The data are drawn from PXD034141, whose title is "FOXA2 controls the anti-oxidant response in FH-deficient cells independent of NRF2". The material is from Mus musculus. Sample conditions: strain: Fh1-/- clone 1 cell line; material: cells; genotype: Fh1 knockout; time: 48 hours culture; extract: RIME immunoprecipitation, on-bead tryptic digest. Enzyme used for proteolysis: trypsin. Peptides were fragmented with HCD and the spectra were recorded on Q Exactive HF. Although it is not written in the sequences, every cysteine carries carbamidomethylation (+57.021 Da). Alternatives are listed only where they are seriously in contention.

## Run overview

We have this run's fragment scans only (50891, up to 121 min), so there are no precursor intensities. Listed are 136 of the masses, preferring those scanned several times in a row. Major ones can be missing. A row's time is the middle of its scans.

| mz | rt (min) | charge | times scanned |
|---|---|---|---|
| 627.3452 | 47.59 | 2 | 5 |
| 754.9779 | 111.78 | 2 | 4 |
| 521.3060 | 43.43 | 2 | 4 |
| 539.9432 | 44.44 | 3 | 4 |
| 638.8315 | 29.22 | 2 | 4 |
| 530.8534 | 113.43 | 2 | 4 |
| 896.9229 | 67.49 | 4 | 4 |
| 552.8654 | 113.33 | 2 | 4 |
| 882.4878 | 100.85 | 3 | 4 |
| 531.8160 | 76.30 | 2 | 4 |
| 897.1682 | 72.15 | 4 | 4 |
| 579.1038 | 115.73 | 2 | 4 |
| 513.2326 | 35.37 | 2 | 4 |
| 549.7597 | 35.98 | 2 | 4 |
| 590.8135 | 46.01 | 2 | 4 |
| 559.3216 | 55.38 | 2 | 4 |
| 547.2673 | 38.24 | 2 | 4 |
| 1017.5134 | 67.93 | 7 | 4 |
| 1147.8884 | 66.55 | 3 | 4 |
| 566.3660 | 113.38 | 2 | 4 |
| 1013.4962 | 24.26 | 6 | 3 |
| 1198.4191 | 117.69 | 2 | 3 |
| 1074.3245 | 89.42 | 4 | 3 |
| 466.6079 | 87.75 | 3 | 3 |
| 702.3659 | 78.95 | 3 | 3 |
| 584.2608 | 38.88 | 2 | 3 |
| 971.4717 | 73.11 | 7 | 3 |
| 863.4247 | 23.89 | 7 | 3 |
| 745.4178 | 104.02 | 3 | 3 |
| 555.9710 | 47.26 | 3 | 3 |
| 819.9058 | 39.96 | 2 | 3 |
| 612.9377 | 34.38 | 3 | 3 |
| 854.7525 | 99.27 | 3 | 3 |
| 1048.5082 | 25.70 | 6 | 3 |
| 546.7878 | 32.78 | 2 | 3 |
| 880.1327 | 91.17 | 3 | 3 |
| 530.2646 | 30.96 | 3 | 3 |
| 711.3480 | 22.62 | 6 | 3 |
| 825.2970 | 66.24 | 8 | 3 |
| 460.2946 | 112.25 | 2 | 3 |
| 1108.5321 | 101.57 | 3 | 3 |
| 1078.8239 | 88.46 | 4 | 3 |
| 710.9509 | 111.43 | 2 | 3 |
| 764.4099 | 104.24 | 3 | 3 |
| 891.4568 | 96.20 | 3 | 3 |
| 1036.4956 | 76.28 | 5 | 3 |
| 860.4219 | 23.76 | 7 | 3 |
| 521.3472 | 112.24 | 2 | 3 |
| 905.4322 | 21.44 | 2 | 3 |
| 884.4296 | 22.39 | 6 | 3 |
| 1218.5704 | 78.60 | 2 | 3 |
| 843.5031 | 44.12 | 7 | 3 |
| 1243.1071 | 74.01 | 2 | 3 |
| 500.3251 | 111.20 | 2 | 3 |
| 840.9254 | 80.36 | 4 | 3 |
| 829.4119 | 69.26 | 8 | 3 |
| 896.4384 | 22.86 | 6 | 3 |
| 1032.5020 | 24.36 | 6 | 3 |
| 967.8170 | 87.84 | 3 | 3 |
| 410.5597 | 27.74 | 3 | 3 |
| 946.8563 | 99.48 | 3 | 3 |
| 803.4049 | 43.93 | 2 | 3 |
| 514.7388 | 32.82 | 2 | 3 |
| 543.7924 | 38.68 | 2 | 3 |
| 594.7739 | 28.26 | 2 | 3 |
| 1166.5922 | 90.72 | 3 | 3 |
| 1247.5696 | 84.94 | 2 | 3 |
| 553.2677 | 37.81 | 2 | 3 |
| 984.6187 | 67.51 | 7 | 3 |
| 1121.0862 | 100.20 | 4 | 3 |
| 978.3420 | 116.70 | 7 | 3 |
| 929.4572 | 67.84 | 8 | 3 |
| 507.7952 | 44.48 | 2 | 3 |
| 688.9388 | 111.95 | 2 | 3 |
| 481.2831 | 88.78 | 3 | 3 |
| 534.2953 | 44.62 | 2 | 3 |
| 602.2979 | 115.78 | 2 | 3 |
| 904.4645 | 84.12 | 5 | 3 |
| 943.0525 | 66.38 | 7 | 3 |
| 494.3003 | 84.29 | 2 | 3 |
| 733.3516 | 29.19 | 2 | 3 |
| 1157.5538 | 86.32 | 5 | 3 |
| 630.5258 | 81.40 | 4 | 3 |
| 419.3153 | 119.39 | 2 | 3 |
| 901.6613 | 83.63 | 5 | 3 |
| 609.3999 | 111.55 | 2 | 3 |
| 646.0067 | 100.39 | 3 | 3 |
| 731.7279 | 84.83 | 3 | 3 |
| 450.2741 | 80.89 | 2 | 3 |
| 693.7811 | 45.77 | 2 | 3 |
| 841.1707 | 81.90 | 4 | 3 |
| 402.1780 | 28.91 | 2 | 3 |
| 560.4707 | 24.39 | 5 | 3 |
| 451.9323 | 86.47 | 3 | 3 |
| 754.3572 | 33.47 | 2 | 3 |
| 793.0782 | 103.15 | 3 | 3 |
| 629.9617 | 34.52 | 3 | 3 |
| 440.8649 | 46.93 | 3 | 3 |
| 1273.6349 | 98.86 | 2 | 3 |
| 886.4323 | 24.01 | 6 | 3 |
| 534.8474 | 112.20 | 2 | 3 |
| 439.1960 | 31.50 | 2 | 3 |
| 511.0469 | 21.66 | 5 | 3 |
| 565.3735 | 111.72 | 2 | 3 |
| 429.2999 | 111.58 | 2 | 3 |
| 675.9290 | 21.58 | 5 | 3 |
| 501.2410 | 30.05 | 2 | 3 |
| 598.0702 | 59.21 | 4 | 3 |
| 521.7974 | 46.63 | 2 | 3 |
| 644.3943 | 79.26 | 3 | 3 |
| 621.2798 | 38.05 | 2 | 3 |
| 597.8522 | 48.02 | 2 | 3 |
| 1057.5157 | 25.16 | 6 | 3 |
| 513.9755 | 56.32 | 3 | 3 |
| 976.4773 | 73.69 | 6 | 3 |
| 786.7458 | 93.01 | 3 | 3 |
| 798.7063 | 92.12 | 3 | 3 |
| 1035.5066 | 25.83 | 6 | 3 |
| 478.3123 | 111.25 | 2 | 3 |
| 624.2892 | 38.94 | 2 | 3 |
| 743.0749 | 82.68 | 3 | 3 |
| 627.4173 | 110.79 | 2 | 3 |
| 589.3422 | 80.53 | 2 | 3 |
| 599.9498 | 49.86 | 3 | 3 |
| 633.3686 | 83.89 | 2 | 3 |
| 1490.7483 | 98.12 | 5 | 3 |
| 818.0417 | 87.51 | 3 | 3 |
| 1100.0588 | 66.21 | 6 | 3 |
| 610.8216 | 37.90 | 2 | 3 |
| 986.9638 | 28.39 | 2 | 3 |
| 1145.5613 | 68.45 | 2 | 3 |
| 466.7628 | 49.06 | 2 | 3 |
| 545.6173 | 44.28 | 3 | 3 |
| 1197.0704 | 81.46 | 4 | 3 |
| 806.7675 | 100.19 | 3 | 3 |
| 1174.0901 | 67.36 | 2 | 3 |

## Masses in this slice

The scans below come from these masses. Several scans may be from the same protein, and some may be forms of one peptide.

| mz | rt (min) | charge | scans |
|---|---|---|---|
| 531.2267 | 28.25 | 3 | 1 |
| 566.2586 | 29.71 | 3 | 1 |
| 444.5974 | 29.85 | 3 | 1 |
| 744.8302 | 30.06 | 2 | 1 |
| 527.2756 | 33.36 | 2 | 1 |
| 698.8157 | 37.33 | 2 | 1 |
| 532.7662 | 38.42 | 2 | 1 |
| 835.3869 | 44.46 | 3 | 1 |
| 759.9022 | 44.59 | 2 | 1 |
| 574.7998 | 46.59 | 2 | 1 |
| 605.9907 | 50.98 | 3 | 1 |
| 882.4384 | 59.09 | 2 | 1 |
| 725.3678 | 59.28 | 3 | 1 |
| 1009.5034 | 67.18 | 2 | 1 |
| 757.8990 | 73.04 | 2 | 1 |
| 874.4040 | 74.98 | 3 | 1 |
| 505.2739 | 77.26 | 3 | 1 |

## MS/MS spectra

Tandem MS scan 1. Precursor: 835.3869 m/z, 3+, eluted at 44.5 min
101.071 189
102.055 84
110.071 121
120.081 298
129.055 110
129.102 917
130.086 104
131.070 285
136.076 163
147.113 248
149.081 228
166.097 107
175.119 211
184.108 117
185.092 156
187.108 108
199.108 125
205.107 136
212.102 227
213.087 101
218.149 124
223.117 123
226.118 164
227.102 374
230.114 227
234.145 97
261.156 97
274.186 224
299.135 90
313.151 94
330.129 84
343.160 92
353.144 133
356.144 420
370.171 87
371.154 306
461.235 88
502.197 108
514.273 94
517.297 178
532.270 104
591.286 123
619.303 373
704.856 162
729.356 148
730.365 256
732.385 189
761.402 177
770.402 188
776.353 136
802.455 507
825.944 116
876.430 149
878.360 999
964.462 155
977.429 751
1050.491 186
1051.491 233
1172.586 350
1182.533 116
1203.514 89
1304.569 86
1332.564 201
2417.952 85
Top hit: RGYVDGDDVPEEPNTQISAAENK
Certainty: secure
Next best: nothing close
Protein: Centrosome and spindle pole associated protein 1 (Cspp1, B2RX88)
Fragment ions: y1 = 147.11 | y2 = 261.16 | y4 = 461.24 | y5 = 532.27 | y6 = 619.30 | y7 = 732.39 | y11 = 1172.59 | b5 = 591.29 | b8 = 878.36 | b9 = 977.43 | b11 = 1203.51 | b12 = 1332.56 | y1-H2O = 129.10 | y1-NH3 = 130.09 | a12 = 1304.57 | internal SAA-H2O = 212.10 | internal SAA = 230.11 | internal PNT = 313.15 | internal DDV = 330.13 | internal PEE = 356.14 | immonium Q = 101.07 | immonium E = 102.06 | immonium Y = 136.08

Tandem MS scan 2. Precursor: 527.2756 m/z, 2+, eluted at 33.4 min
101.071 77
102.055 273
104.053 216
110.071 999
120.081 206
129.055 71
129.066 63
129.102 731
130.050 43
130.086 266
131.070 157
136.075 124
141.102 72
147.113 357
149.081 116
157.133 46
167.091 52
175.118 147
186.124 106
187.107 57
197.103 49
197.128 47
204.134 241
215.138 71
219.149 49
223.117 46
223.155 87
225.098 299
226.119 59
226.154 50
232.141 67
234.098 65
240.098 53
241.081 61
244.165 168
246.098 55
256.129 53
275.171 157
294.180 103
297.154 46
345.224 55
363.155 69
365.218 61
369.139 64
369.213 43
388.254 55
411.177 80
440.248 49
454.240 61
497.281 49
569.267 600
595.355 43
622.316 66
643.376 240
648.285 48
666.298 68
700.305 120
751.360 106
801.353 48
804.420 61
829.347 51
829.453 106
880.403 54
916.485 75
Top hit: HSWPSALAGK
Certainty: secure
Next best: nothing close
Protein: Ribosome biogenesis regulatory protein homolog (Rrs1, Q9CYH6)
Fragment ions: y1 = 147.11 | y2 = 204.13 | y3 = 275.17 | y4 = 388.25 | y7 = 643.38 | y8 = 829.45 | y9 = 916.49 | b2 = 225.10 | b3 = 411.18 | b6 = 666.30 | y1-H2O = 129.10 | y1-NH3 = 130.09 | y2-H2O = 186.12 | y2-NH3 = 187.11 | b6-H2O = 648.29 | a2 = 197.10 | internal PSA = 256.13 | internal PSAL = 369.21 | internal PSALA = 440.25 | immonium H = 110.07
Probably co-isolated: RPAEDMEEEQAFK (3+), giving y2 = 294.18 | y3 = 365.22 | b4 = 454.24 | b5 = 569.27 | y5 = 622.32 | b6 = 700.31 | y6 = 751.36 | b7 = 829.35 | y7 = 880.40

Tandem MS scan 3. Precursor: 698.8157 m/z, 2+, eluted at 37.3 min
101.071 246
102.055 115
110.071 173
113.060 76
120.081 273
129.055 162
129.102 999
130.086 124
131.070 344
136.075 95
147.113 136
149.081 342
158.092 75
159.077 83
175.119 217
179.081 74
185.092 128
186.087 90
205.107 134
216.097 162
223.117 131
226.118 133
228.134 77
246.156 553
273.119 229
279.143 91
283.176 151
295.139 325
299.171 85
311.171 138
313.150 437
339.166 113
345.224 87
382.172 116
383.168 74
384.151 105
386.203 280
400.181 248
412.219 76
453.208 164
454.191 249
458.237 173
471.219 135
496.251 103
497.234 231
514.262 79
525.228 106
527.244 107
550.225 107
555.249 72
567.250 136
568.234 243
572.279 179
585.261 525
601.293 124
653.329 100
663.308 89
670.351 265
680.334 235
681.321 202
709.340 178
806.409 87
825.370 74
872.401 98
Top hit: [-17.0265]-QNIDAYHNPDAR
Certainty: secure
Next best: nothing close
Protein: Centrosome and spindle pole associated protein 1 (Cspp1, B2RX88)
Fragment ions: y1 = 175.12 | y2 = 246.16 | y4 = 458.24 | y5 = 572.28 | y6 = 709.34 | y7 = 872.40 | b3 = 339.17 | b4 = 454.19 | b5 = 525.23 | y1-NH3 = 158.09 | y5-NH3 = 555.25 | a3 = 311.17 | a5 = 497.23 | immonium Q = 101.07 | immonium H = 110.07 | immonium Y = 136.08

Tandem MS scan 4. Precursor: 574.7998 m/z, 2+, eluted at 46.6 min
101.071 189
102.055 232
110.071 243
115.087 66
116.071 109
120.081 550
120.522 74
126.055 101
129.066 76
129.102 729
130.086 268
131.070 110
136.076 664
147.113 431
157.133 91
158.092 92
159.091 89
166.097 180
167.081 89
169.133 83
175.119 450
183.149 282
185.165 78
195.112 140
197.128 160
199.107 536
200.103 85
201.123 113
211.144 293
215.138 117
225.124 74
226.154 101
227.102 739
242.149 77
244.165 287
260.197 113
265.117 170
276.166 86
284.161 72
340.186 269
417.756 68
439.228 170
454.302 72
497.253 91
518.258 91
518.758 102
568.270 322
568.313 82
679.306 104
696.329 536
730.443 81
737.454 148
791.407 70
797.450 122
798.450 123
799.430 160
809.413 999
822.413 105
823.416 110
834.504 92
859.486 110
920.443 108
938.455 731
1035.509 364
Top hit: LPELQEYTR
Certainty: secure
Next best: nothing close
Protein: Surfeit locus protein 2 (Surf2, P09926)
Fragment ions: y1 = 175.12 | y2 = 276.17 | y3 = 439.23 | y4 = 568.27 | y5 = 696.33 | y6 = 809.41 | y7 = 938.46 | y8 = 1035.51 | y8^2 = 518.26 | b2 = 211.14 | b3 = 340.19 | y1-NH3 = 158.09 | y5-NH3 = 679.31 | y6-H2O = 791.41 | y7-H2O = 920.44 | a2 = 183.15 | internal PE-CO = 199.11 | internal PE = 227.10 | internal LQ = 242.15 | internal YT = 265.12 | immonium Q = 101.07 | immonium E = 102.06 | immonium Y = 136.08 | y8^2 isotope = 518.76

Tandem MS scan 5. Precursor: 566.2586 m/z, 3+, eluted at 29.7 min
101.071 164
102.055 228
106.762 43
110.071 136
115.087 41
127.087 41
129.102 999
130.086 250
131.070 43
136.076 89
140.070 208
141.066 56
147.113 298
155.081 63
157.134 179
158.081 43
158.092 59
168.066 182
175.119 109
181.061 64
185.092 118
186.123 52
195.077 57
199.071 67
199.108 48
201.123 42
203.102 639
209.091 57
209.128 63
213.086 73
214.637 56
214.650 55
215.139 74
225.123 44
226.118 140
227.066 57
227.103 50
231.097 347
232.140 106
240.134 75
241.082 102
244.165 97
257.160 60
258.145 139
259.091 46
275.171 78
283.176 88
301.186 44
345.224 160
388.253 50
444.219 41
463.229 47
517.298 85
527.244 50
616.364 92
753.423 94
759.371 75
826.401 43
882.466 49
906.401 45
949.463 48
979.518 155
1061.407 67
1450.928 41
Top hit: TEEEDNPEHVEIQK
Certainty: secure
Next best: nothing close
Protein: U3 small nucleolar ribonucleoprotein protein MPP10 (Mphosph10, Q810V0)
Fragment ions: y1 = 147.11 | y2 = 275.17 | y3 = 388.25 | y4 = 517.30 | y5 = 616.36 | y6 = 753.42 | y7 = 882.47 | y8 = 979.52 | b2 = 231.10 | y1-H2O = 129.10 | y1-NH3 = 130.09 | y2-H2O = 257.16 | y2-NH3 = 258.15 | b2-H2O = 213.09 | a2 = 203.10 | internal PEHV = 463.23 | immonium Q = 101.07 | immonium E = 102.06 | immonium H = 110.07

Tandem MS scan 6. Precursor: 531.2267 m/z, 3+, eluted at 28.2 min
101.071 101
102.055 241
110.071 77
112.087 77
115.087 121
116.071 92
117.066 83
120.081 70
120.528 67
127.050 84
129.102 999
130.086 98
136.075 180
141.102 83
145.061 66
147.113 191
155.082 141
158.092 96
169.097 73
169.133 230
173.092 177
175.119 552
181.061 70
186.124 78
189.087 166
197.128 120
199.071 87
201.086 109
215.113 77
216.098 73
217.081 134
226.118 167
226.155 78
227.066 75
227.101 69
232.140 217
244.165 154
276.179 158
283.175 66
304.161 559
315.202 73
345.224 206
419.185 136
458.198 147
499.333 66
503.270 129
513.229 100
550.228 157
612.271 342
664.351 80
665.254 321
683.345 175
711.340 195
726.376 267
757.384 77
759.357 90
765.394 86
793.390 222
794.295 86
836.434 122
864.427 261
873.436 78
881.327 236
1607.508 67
Top hit: ADRDPGVSEDMDER
Certainty: secure
Next best: nothing close
Protein: Centrosome and spindle pole associated protein 1 (Cspp1, B2RX88)
Fragment ions: y1 = 175.12 | y2 = 304.16 | y3 = 419.19 | y4 = 550.23 | y5 = 665.25 | y6 = 794.30 | y7 = 881.33 | b4 = 458.20 | b6 = 612.27 | b7 = 711.34 | y1-NH3 = 158.09 | a7 = 683.35 | immonium E = 102.06 | immonium R-NH3 = 112.09

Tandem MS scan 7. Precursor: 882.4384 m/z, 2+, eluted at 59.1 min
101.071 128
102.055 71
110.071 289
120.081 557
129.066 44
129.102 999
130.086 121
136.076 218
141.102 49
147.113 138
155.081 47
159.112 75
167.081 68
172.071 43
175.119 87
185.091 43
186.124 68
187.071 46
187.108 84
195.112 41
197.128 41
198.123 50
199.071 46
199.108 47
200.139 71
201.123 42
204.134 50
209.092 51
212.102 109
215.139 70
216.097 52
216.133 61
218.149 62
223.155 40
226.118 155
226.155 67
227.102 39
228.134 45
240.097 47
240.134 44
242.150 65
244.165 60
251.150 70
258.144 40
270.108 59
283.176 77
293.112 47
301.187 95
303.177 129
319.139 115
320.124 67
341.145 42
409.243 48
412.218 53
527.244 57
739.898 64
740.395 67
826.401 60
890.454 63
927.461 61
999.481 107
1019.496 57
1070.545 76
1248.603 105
Top hit: SVTDITQEDIELASSR
Certainty: probable
Next best: nothing close
Protein: Glutamate rich 1 (Erich1, E9PY43)
Fragment ions: y1 = 175.12 | y8 = 890.45 | y9 = 1019.50 | y11 = 1248.60 | b2 = 187.11 | a2 = 159.11 | immonium Q = 101.07 | immonium E = 102.06

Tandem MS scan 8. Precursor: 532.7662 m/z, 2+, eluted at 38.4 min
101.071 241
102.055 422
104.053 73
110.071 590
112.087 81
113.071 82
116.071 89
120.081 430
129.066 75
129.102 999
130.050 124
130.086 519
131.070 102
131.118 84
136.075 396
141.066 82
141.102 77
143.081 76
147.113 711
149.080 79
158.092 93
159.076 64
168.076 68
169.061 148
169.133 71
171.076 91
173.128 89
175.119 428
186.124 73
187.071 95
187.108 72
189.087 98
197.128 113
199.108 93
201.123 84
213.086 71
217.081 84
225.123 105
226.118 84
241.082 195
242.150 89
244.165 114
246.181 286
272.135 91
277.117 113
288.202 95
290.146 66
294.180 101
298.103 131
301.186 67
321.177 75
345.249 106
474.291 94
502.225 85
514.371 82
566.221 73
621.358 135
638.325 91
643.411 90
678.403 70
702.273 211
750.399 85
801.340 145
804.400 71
Top hit: QGEEFEVVK
Certainty: secure
Next best: nothing close
Protein: RNA exonuclease 4 (Rexo4, Q6PAQ4)
Fragment ions: y1 = 147.11 | y2 = 246.18 | y3 = 345.25 | y4 = 474.29 | y5 = 621.36 | y6 = 750.40 | y1-H2O = 129.10 | y1-NH3 = 130.09 | b2-H2O = 168.08 | b2-NH3 = 169.06 | b3-NH3 = 298.10 | b6-H2O = 702.27 | b7-H2O = 801.34 | a1 = 101.07 | a2 = 158.09 | immonium E = 102.06 | immonium F = 120.08

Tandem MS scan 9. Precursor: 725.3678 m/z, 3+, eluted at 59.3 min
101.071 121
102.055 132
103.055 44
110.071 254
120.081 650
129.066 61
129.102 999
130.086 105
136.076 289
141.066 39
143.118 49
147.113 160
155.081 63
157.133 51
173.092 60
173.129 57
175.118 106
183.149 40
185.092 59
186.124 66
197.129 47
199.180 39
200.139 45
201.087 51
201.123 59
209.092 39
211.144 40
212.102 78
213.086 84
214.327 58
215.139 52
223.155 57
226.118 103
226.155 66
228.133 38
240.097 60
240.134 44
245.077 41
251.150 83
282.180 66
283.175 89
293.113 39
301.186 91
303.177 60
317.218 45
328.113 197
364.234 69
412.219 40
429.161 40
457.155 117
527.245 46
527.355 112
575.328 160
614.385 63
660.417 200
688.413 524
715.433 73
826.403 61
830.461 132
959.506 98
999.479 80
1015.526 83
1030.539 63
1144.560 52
Top hit: RVTFALPDDEAEDTSPLAVK
Certainty: secure
Next best: nothing close
Protein: U3 small nucleolar ribonucleoprotein protein MPP10 (Mphosph10, Q810V0)
Fragment ions: y1 = 147.11 | y3 = 317.22 | y5 = 527.36 | y6 = 614.39 | y7 = 715.43 | y8 = 830.46 | y9 = 959.51 | y10 = 1030.54 | b5 = 575.33 | b6 = 688.41 | b9 = 1015.53 | b10 = 1144.56 | y1-H2O = 129.10 | y1-NH3 = 130.09 | b2-NH3^2 = 120.08 | a6 = 660.42 | internal ALP = 282.18 | internal PDD = 328.11 | internal PDDE = 457.16 | immonium E = 102.06

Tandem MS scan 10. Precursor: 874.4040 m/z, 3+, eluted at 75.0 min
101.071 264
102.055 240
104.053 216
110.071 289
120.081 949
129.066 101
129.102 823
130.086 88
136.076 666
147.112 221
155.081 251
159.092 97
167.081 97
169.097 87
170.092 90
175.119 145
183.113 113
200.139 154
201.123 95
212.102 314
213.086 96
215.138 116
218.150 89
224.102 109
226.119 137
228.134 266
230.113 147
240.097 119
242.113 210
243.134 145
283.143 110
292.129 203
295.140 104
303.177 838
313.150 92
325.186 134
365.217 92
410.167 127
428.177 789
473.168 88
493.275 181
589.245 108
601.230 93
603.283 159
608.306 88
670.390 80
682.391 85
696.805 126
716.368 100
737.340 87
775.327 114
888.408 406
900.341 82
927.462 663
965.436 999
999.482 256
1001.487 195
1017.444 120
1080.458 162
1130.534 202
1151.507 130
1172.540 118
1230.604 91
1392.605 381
Top hit: DDTKEWLIEVPGSADPMEDQFAK
Certainty: secure
Next best: nothing close
Protein: Ribosome biogenesis regulatory protein homolog (Rrs1, Q9CYH6)
Fragment ions: y1 = 147.11 | y2 = 218.15 | y3 = 365.22 | y3^2 = 183.11 | y4 = 493.28 | y5 = 608.31 | y6 = 737.34 | y8 = 965.44 | y9 = 1080.46 | y10 = 1151.51 | y13 = 1392.61 | y13^2 = 696.81 | b5 = 589.25 | b6 = 775.33 | b7 = 888.41 | b8 = 1001.49 | b9 = 1130.53 | y1-H2O = 129.10 | y1-NH3 = 130.09 | y2-H2O = 200.14 | y2-NH3 = 201.12 | internal PGS-H2O = 224.10 | internal PGS = 242.11 | internal PGSA = 313.15 | internal PGSAD = 428.18 | internal DPME = 473.17 | internal PMEDQ = 601.23 | immonium Q = 101.07 | immonium E = 102.06 | immonium M = 104.05 | immonium F = 120.08 | immonium W = 159.09

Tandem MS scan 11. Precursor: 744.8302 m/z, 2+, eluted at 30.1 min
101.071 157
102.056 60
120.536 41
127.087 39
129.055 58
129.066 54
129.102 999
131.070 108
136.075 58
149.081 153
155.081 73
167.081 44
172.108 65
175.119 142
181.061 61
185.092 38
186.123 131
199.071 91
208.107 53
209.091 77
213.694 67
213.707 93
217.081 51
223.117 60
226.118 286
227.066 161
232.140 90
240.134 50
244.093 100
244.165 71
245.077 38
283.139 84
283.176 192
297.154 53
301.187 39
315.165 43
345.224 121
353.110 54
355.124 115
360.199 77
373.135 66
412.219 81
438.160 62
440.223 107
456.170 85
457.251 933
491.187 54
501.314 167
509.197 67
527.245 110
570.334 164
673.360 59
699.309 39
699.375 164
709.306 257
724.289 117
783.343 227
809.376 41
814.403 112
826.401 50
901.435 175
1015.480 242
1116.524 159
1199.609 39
Top hit: EDQTNSDELPGQR
Certainty: secure
Next best: nothing close
Protein: Surfeit locus protein 2 (Surf2, P09926)
Fragment ions: y1 = 175.12 | y3 = 360.20 | y4 = 457.25 | y5 = 570.33 | y6 = 699.38 | y7 = 814.40 | y8 = 901.44 | y9 = 1015.48 | y10 = 1116.52 | b2 = 245.08 | b3 = 373.14 | y4-NH3 = 440.22 | b2-H2O = 227.07 | b3-H2O = 355.12 | b4-H2O = 456.17 | a1 = 102.06 | a2 = 217.08 | internal PGQ = 283.14 | immonium Q = 101.07

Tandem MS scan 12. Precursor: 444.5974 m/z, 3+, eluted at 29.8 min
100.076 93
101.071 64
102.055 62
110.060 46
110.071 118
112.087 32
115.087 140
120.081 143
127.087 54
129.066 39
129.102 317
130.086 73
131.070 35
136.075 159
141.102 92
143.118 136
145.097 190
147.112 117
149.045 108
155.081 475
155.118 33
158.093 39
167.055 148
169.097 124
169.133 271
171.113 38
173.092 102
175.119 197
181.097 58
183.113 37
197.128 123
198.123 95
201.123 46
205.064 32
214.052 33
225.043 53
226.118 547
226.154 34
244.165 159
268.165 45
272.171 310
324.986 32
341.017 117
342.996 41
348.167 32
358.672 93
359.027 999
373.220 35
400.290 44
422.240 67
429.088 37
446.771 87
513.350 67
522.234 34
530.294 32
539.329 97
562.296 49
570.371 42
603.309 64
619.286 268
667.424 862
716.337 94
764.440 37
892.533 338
Top hit: ATAPVPQPGPIRK
Certainty: secure
Next best: nothing close
Protein: RNA exonuclease 4 (Rexo4, Q6PAQ4)
Fragment ions: y1 = 147.11 | y4 = 513.35 | y5 = 570.37 | y6 = 667.42 | y8 = 892.53 | y8^2 = 446.77 | b2 = 173.09 | y1-H2O = 129.10 | y1-NH3 = 130.09 | b2-H2O = 155.08 | b3-H2O = 226.12 | b5-H2O = 422.24 | a2 = 145.10 | internal APV = 268.17 | immonium Q = 101.07 | immonium R-NH3 = 112.09

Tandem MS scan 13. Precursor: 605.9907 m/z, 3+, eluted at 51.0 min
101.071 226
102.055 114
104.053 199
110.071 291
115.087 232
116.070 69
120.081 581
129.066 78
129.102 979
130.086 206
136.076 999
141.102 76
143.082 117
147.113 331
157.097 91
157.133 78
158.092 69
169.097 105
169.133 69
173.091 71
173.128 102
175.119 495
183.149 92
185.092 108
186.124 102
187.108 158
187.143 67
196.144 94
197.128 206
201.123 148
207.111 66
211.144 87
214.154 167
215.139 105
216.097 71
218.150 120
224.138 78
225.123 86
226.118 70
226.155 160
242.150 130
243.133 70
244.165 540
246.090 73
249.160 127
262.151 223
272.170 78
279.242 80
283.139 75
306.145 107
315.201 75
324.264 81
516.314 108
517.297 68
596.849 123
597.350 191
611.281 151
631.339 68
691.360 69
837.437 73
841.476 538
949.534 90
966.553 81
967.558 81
Top hit: AAYLQENGKPLDEVLR
Certainty: probable
Next best: nothing close
Protein: Annexin A1 (Anxa1, P10107)
Fragment ions: y1 = 175.12 | y4 = 516.31 | y5 = 631.34 | y7 = 841.48 | b2 = 143.08 | b3 = 306.15 | y1-NH3 = 158.09 | a2 = 115.09 | immonium Q = 101.07 | immonium E = 102.06 | immonium Y = 136.08

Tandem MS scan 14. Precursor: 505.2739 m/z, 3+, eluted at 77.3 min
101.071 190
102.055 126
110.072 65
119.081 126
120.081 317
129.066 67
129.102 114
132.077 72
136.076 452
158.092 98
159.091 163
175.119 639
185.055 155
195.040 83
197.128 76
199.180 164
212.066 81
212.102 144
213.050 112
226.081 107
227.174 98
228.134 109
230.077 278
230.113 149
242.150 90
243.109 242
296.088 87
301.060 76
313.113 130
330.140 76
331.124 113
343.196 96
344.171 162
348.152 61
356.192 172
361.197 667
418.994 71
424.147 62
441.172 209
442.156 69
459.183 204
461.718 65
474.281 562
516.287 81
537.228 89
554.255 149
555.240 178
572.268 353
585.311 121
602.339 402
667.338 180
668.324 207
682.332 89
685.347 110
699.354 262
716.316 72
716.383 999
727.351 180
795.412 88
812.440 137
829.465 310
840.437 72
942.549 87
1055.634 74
Top hit: DNTQLLINQLWR
Certainty: secure
Next best: nothing close
Protein: Ribosome biogenesis regulatory protein homolog (Rrs1, Q9CYH6)
Fragment ions: y1 = 175.12 | y2 = 361.20 | y3 = 474.28 | y4 = 602.34 | y5 = 716.38 | y6 = 829.47 | y7 = 942.55 | y8 = 1055.63 | b2 = 230.08 | b3 = 331.12 | b4 = 459.18 | b5 = 572.27 | b6 = 685.35 | y1-NH3 = 158.09 | y2-NH3 = 344.17 | y4-NH3 = 585.31 | y5-NH3 = 699.35 | y6-NH3 = 812.44 | b2-H2O = 212.07 | b2-NH3 = 213.05 | b3-H2O = 313.11 | b4-H2O = 441.17 | b4-NH3 = 442.16 | b5-H2O = 554.26 | b5-NH3 = 555.24 | b6-H2O = 667.34 | b6-NH3 = 668.32 | internal LL-CO = 199.18 | internal TQ-H2O = 212.10 | internal LL = 227.17 | internal IN = 228.13 | internal TQ = 230.11 | internal QL = 242.15 | internal NQ = 243.11 | internal TQL = 343.20 | internal INQ = 356.19 | immonium Q = 101.07 | immonium W = 159.09

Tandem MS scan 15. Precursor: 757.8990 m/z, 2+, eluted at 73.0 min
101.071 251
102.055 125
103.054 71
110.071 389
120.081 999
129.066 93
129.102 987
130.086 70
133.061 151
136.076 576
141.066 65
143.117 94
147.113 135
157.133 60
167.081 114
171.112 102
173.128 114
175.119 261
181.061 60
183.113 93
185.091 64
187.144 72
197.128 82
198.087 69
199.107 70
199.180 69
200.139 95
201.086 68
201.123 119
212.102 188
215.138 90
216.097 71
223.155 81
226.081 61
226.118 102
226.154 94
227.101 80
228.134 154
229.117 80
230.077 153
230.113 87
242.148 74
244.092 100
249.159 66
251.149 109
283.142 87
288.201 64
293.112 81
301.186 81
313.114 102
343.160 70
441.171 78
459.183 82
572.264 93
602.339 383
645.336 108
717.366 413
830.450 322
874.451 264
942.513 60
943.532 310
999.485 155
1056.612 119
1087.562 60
Against scan 14, this peptide measures about 0.98 Da heavier. The peaks in common include that scan's b2, b4, b5, y1 and y4. Moved by the same mass: scan 14's y5 to 717.37, y6 to 830.45, y7 to 943.53, y8 to 1056.61.
Top hit: DNTQLLIN[+0.9840]QLWR
Certainty: secure
Next best: nothing close
Protein: Ribosome biogenesis regulatory protein homolog (Rrs1, Q9CYH6)
Fragment ions: y1 = 175.12 | y4 = 602.34 | y5 = 717.37 | y6 = 830.45 | y7 = 943.53 | y8 = 1056.61 | b2 = 230.08 | b4 = 459.18 | b5 = 572.26 | b3-H2O = 313.11 | b4-H2O = 441.17 | immonium Q = 101.07

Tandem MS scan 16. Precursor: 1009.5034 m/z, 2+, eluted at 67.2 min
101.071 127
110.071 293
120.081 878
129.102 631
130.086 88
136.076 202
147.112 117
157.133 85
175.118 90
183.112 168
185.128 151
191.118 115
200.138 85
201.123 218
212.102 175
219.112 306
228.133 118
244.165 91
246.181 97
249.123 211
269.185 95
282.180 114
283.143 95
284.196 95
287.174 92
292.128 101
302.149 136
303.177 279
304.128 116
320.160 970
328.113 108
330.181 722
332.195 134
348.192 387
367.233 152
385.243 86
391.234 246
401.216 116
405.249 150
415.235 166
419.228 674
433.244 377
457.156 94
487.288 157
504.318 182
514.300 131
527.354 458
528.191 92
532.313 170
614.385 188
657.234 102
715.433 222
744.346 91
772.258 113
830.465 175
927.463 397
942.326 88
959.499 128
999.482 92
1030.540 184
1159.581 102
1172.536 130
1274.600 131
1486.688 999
Relative to scan 9, the neutral mass is about 156.09 Da lighter. Shared peaks include scan 9's y1, y5, y6, y7, y8, y9 and y10. Shifted by that mass: scan 9's b5 to 419.23 (b4 here), b6 to 532.31 (b5 here).
Top hit: VTFALPDDEAEDTSPLAVK
Certainty: secure
Next best: nothing close
Protein: U3 small nucleolar ribonucleoprotein protein MPP10 (Mphosph10, Q810V0)
Fragment ions: y1 = 147.11 | y2 = 246.18 | y5 = 527.35 | y6 = 614.39 | y7 = 715.43 | y8 = 830.47 | y9 = 959.50 | y10 = 1030.54 | y11 = 1159.58 | y12 = 1274.60 | y14 = 1486.69 | b2 = 201.12 | b3 = 348.19 | b4 = 419.23 | b5 = 532.31 | y1-H2O = 129.10 | y1-NH3 = 130.09 | b2-H2O = 183.11 | b3-H2O = 330.18 | b4-H2O = 401.22 | b5-H2O = 514.30 | a4 = 391.23 | a5 = 504.32 | internal AL-CO = 157.13 | internal AL = 185.13 | internal FA-CO = 191.12 | internal FA = 219.11 | internal TF = 249.12 | internal ALP = 282.18 | internal LAV = 284.20 | internal TFA-H2O = 302.15 | internal TFA = 320.16 | internal PDD = 328.11 | internal FAL = 332.20 | internal TFAL = 433.24 | internal PDDE = 457.16 | internal PDDEA = 528.19 | internal PDDEAE = 657.23 | immonium F = 120.08

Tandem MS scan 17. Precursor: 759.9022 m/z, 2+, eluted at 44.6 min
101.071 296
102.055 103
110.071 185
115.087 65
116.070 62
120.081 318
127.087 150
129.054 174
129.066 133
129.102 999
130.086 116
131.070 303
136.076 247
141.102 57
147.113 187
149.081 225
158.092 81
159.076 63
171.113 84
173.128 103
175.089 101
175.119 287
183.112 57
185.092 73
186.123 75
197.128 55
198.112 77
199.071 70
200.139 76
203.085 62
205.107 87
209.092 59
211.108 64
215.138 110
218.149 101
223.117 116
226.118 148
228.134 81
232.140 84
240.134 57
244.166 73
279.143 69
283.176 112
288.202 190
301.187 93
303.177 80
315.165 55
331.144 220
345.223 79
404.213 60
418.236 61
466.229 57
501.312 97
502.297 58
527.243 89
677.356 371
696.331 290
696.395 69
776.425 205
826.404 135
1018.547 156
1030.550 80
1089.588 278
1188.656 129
Top hit: AMQVAK[+114.0317]VSTASVGR
Certainty: probable
Next best: nothing close
Protein: Ribosome biogenesis regulatory protein homolog (Rrs1, Q9CYH6)
Fragment ions: y1 = 175.12 | y2 = 232.14 | y4 = 418.24 | y7 = 677.36 | y8 = 776.43 | y9 = 1018.55 | y10 = 1089.59 | y11 = 1188.66 | b2 = 203.09 | b3 = 331.14 | y1-NH3 = 158.09 | a2 = 175.09 | internal ASVG = 315.17 | immonium Q = 101.07

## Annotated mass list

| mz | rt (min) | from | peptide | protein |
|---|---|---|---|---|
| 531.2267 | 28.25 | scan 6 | ADRDPGVSEDMDER | Cspp1 |
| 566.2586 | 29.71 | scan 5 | TEEEDNPEHVEIQK | Mphosph10 |
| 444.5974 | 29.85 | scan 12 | ATAPVPQPGPIRK | Rexo4 |
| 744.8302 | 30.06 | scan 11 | EDQTNSDELPGQR | Surf2 |
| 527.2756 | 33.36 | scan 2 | HSWPSALAGK | Rrs1 |
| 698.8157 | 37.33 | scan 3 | [-17.0265]-QNIDAYHNPDAR | Cspp1 |
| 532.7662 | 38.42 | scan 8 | QGEEFEVVK | Rexo4 |
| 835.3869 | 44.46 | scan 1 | RGYVDGDDVPEEPNTQISAAENK | Cspp1 |
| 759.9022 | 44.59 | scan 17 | AMQVAK[+114.0317]VSTASVGR | Rrs1 |
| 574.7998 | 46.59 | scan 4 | LPELQEYTR | Surf2 |
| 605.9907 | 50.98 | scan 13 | AAYLQENGKPLDEVLR | Anxa1 |
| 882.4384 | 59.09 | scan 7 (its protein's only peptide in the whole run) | SVTDITQEDIELASSR | Erich1 (rests on one peptide) |
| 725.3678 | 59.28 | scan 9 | RVTFALPDDEAEDTSPLAVK | Mphosph10 |
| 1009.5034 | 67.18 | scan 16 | VTFALPDDEAEDTSPLAVK | Mphosph10 |
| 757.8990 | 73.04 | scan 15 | DNTQLLIN[+0.9840]QLWR | Rrs1 |
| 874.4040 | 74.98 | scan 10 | DDTKEWLIEVPGSADPMEDQFAK | Rrs1 |
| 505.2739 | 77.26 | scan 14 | DNTQLLINQLWR | Rrs1 |

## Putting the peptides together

- Scans 1, 3 and 6: 3 peptides of Centrosome and spindle pole associated protein 1 (Cspp1, B2RX88). These scans cover residues 270-283, 308-330 and 646-657 of its 1205 residues.
- Scans 2, 10, 14, 15 and 17: 4 peptides of Ribosome biogenesis regulatory protein homolog (Rrs1, Q9CYH6). These scans cover residues 67-78, 151-173, 221-234 and 343-352 of its 365 residues.
- Scans 4 and 11: 2 peptides of Surfeit locus protein 2 (Surf2, P09926). These scans cover residues 40-48 and 136-148 of its 257 residues.
- Scans 5, 9 and 16: 3 peptides of U3 small nucleolar ribonucleoprotein protein MPP10 (Mphosph10, Q810V0). These scans cover residues 332-351 and 486-499 of its 681 residues.
- Scans 8 and 12: 2 peptides of RNA exonuclease 4 (Rexo4, Q6PAQ4). These scans cover residues 28-40 and 313-321 of its 432 residues.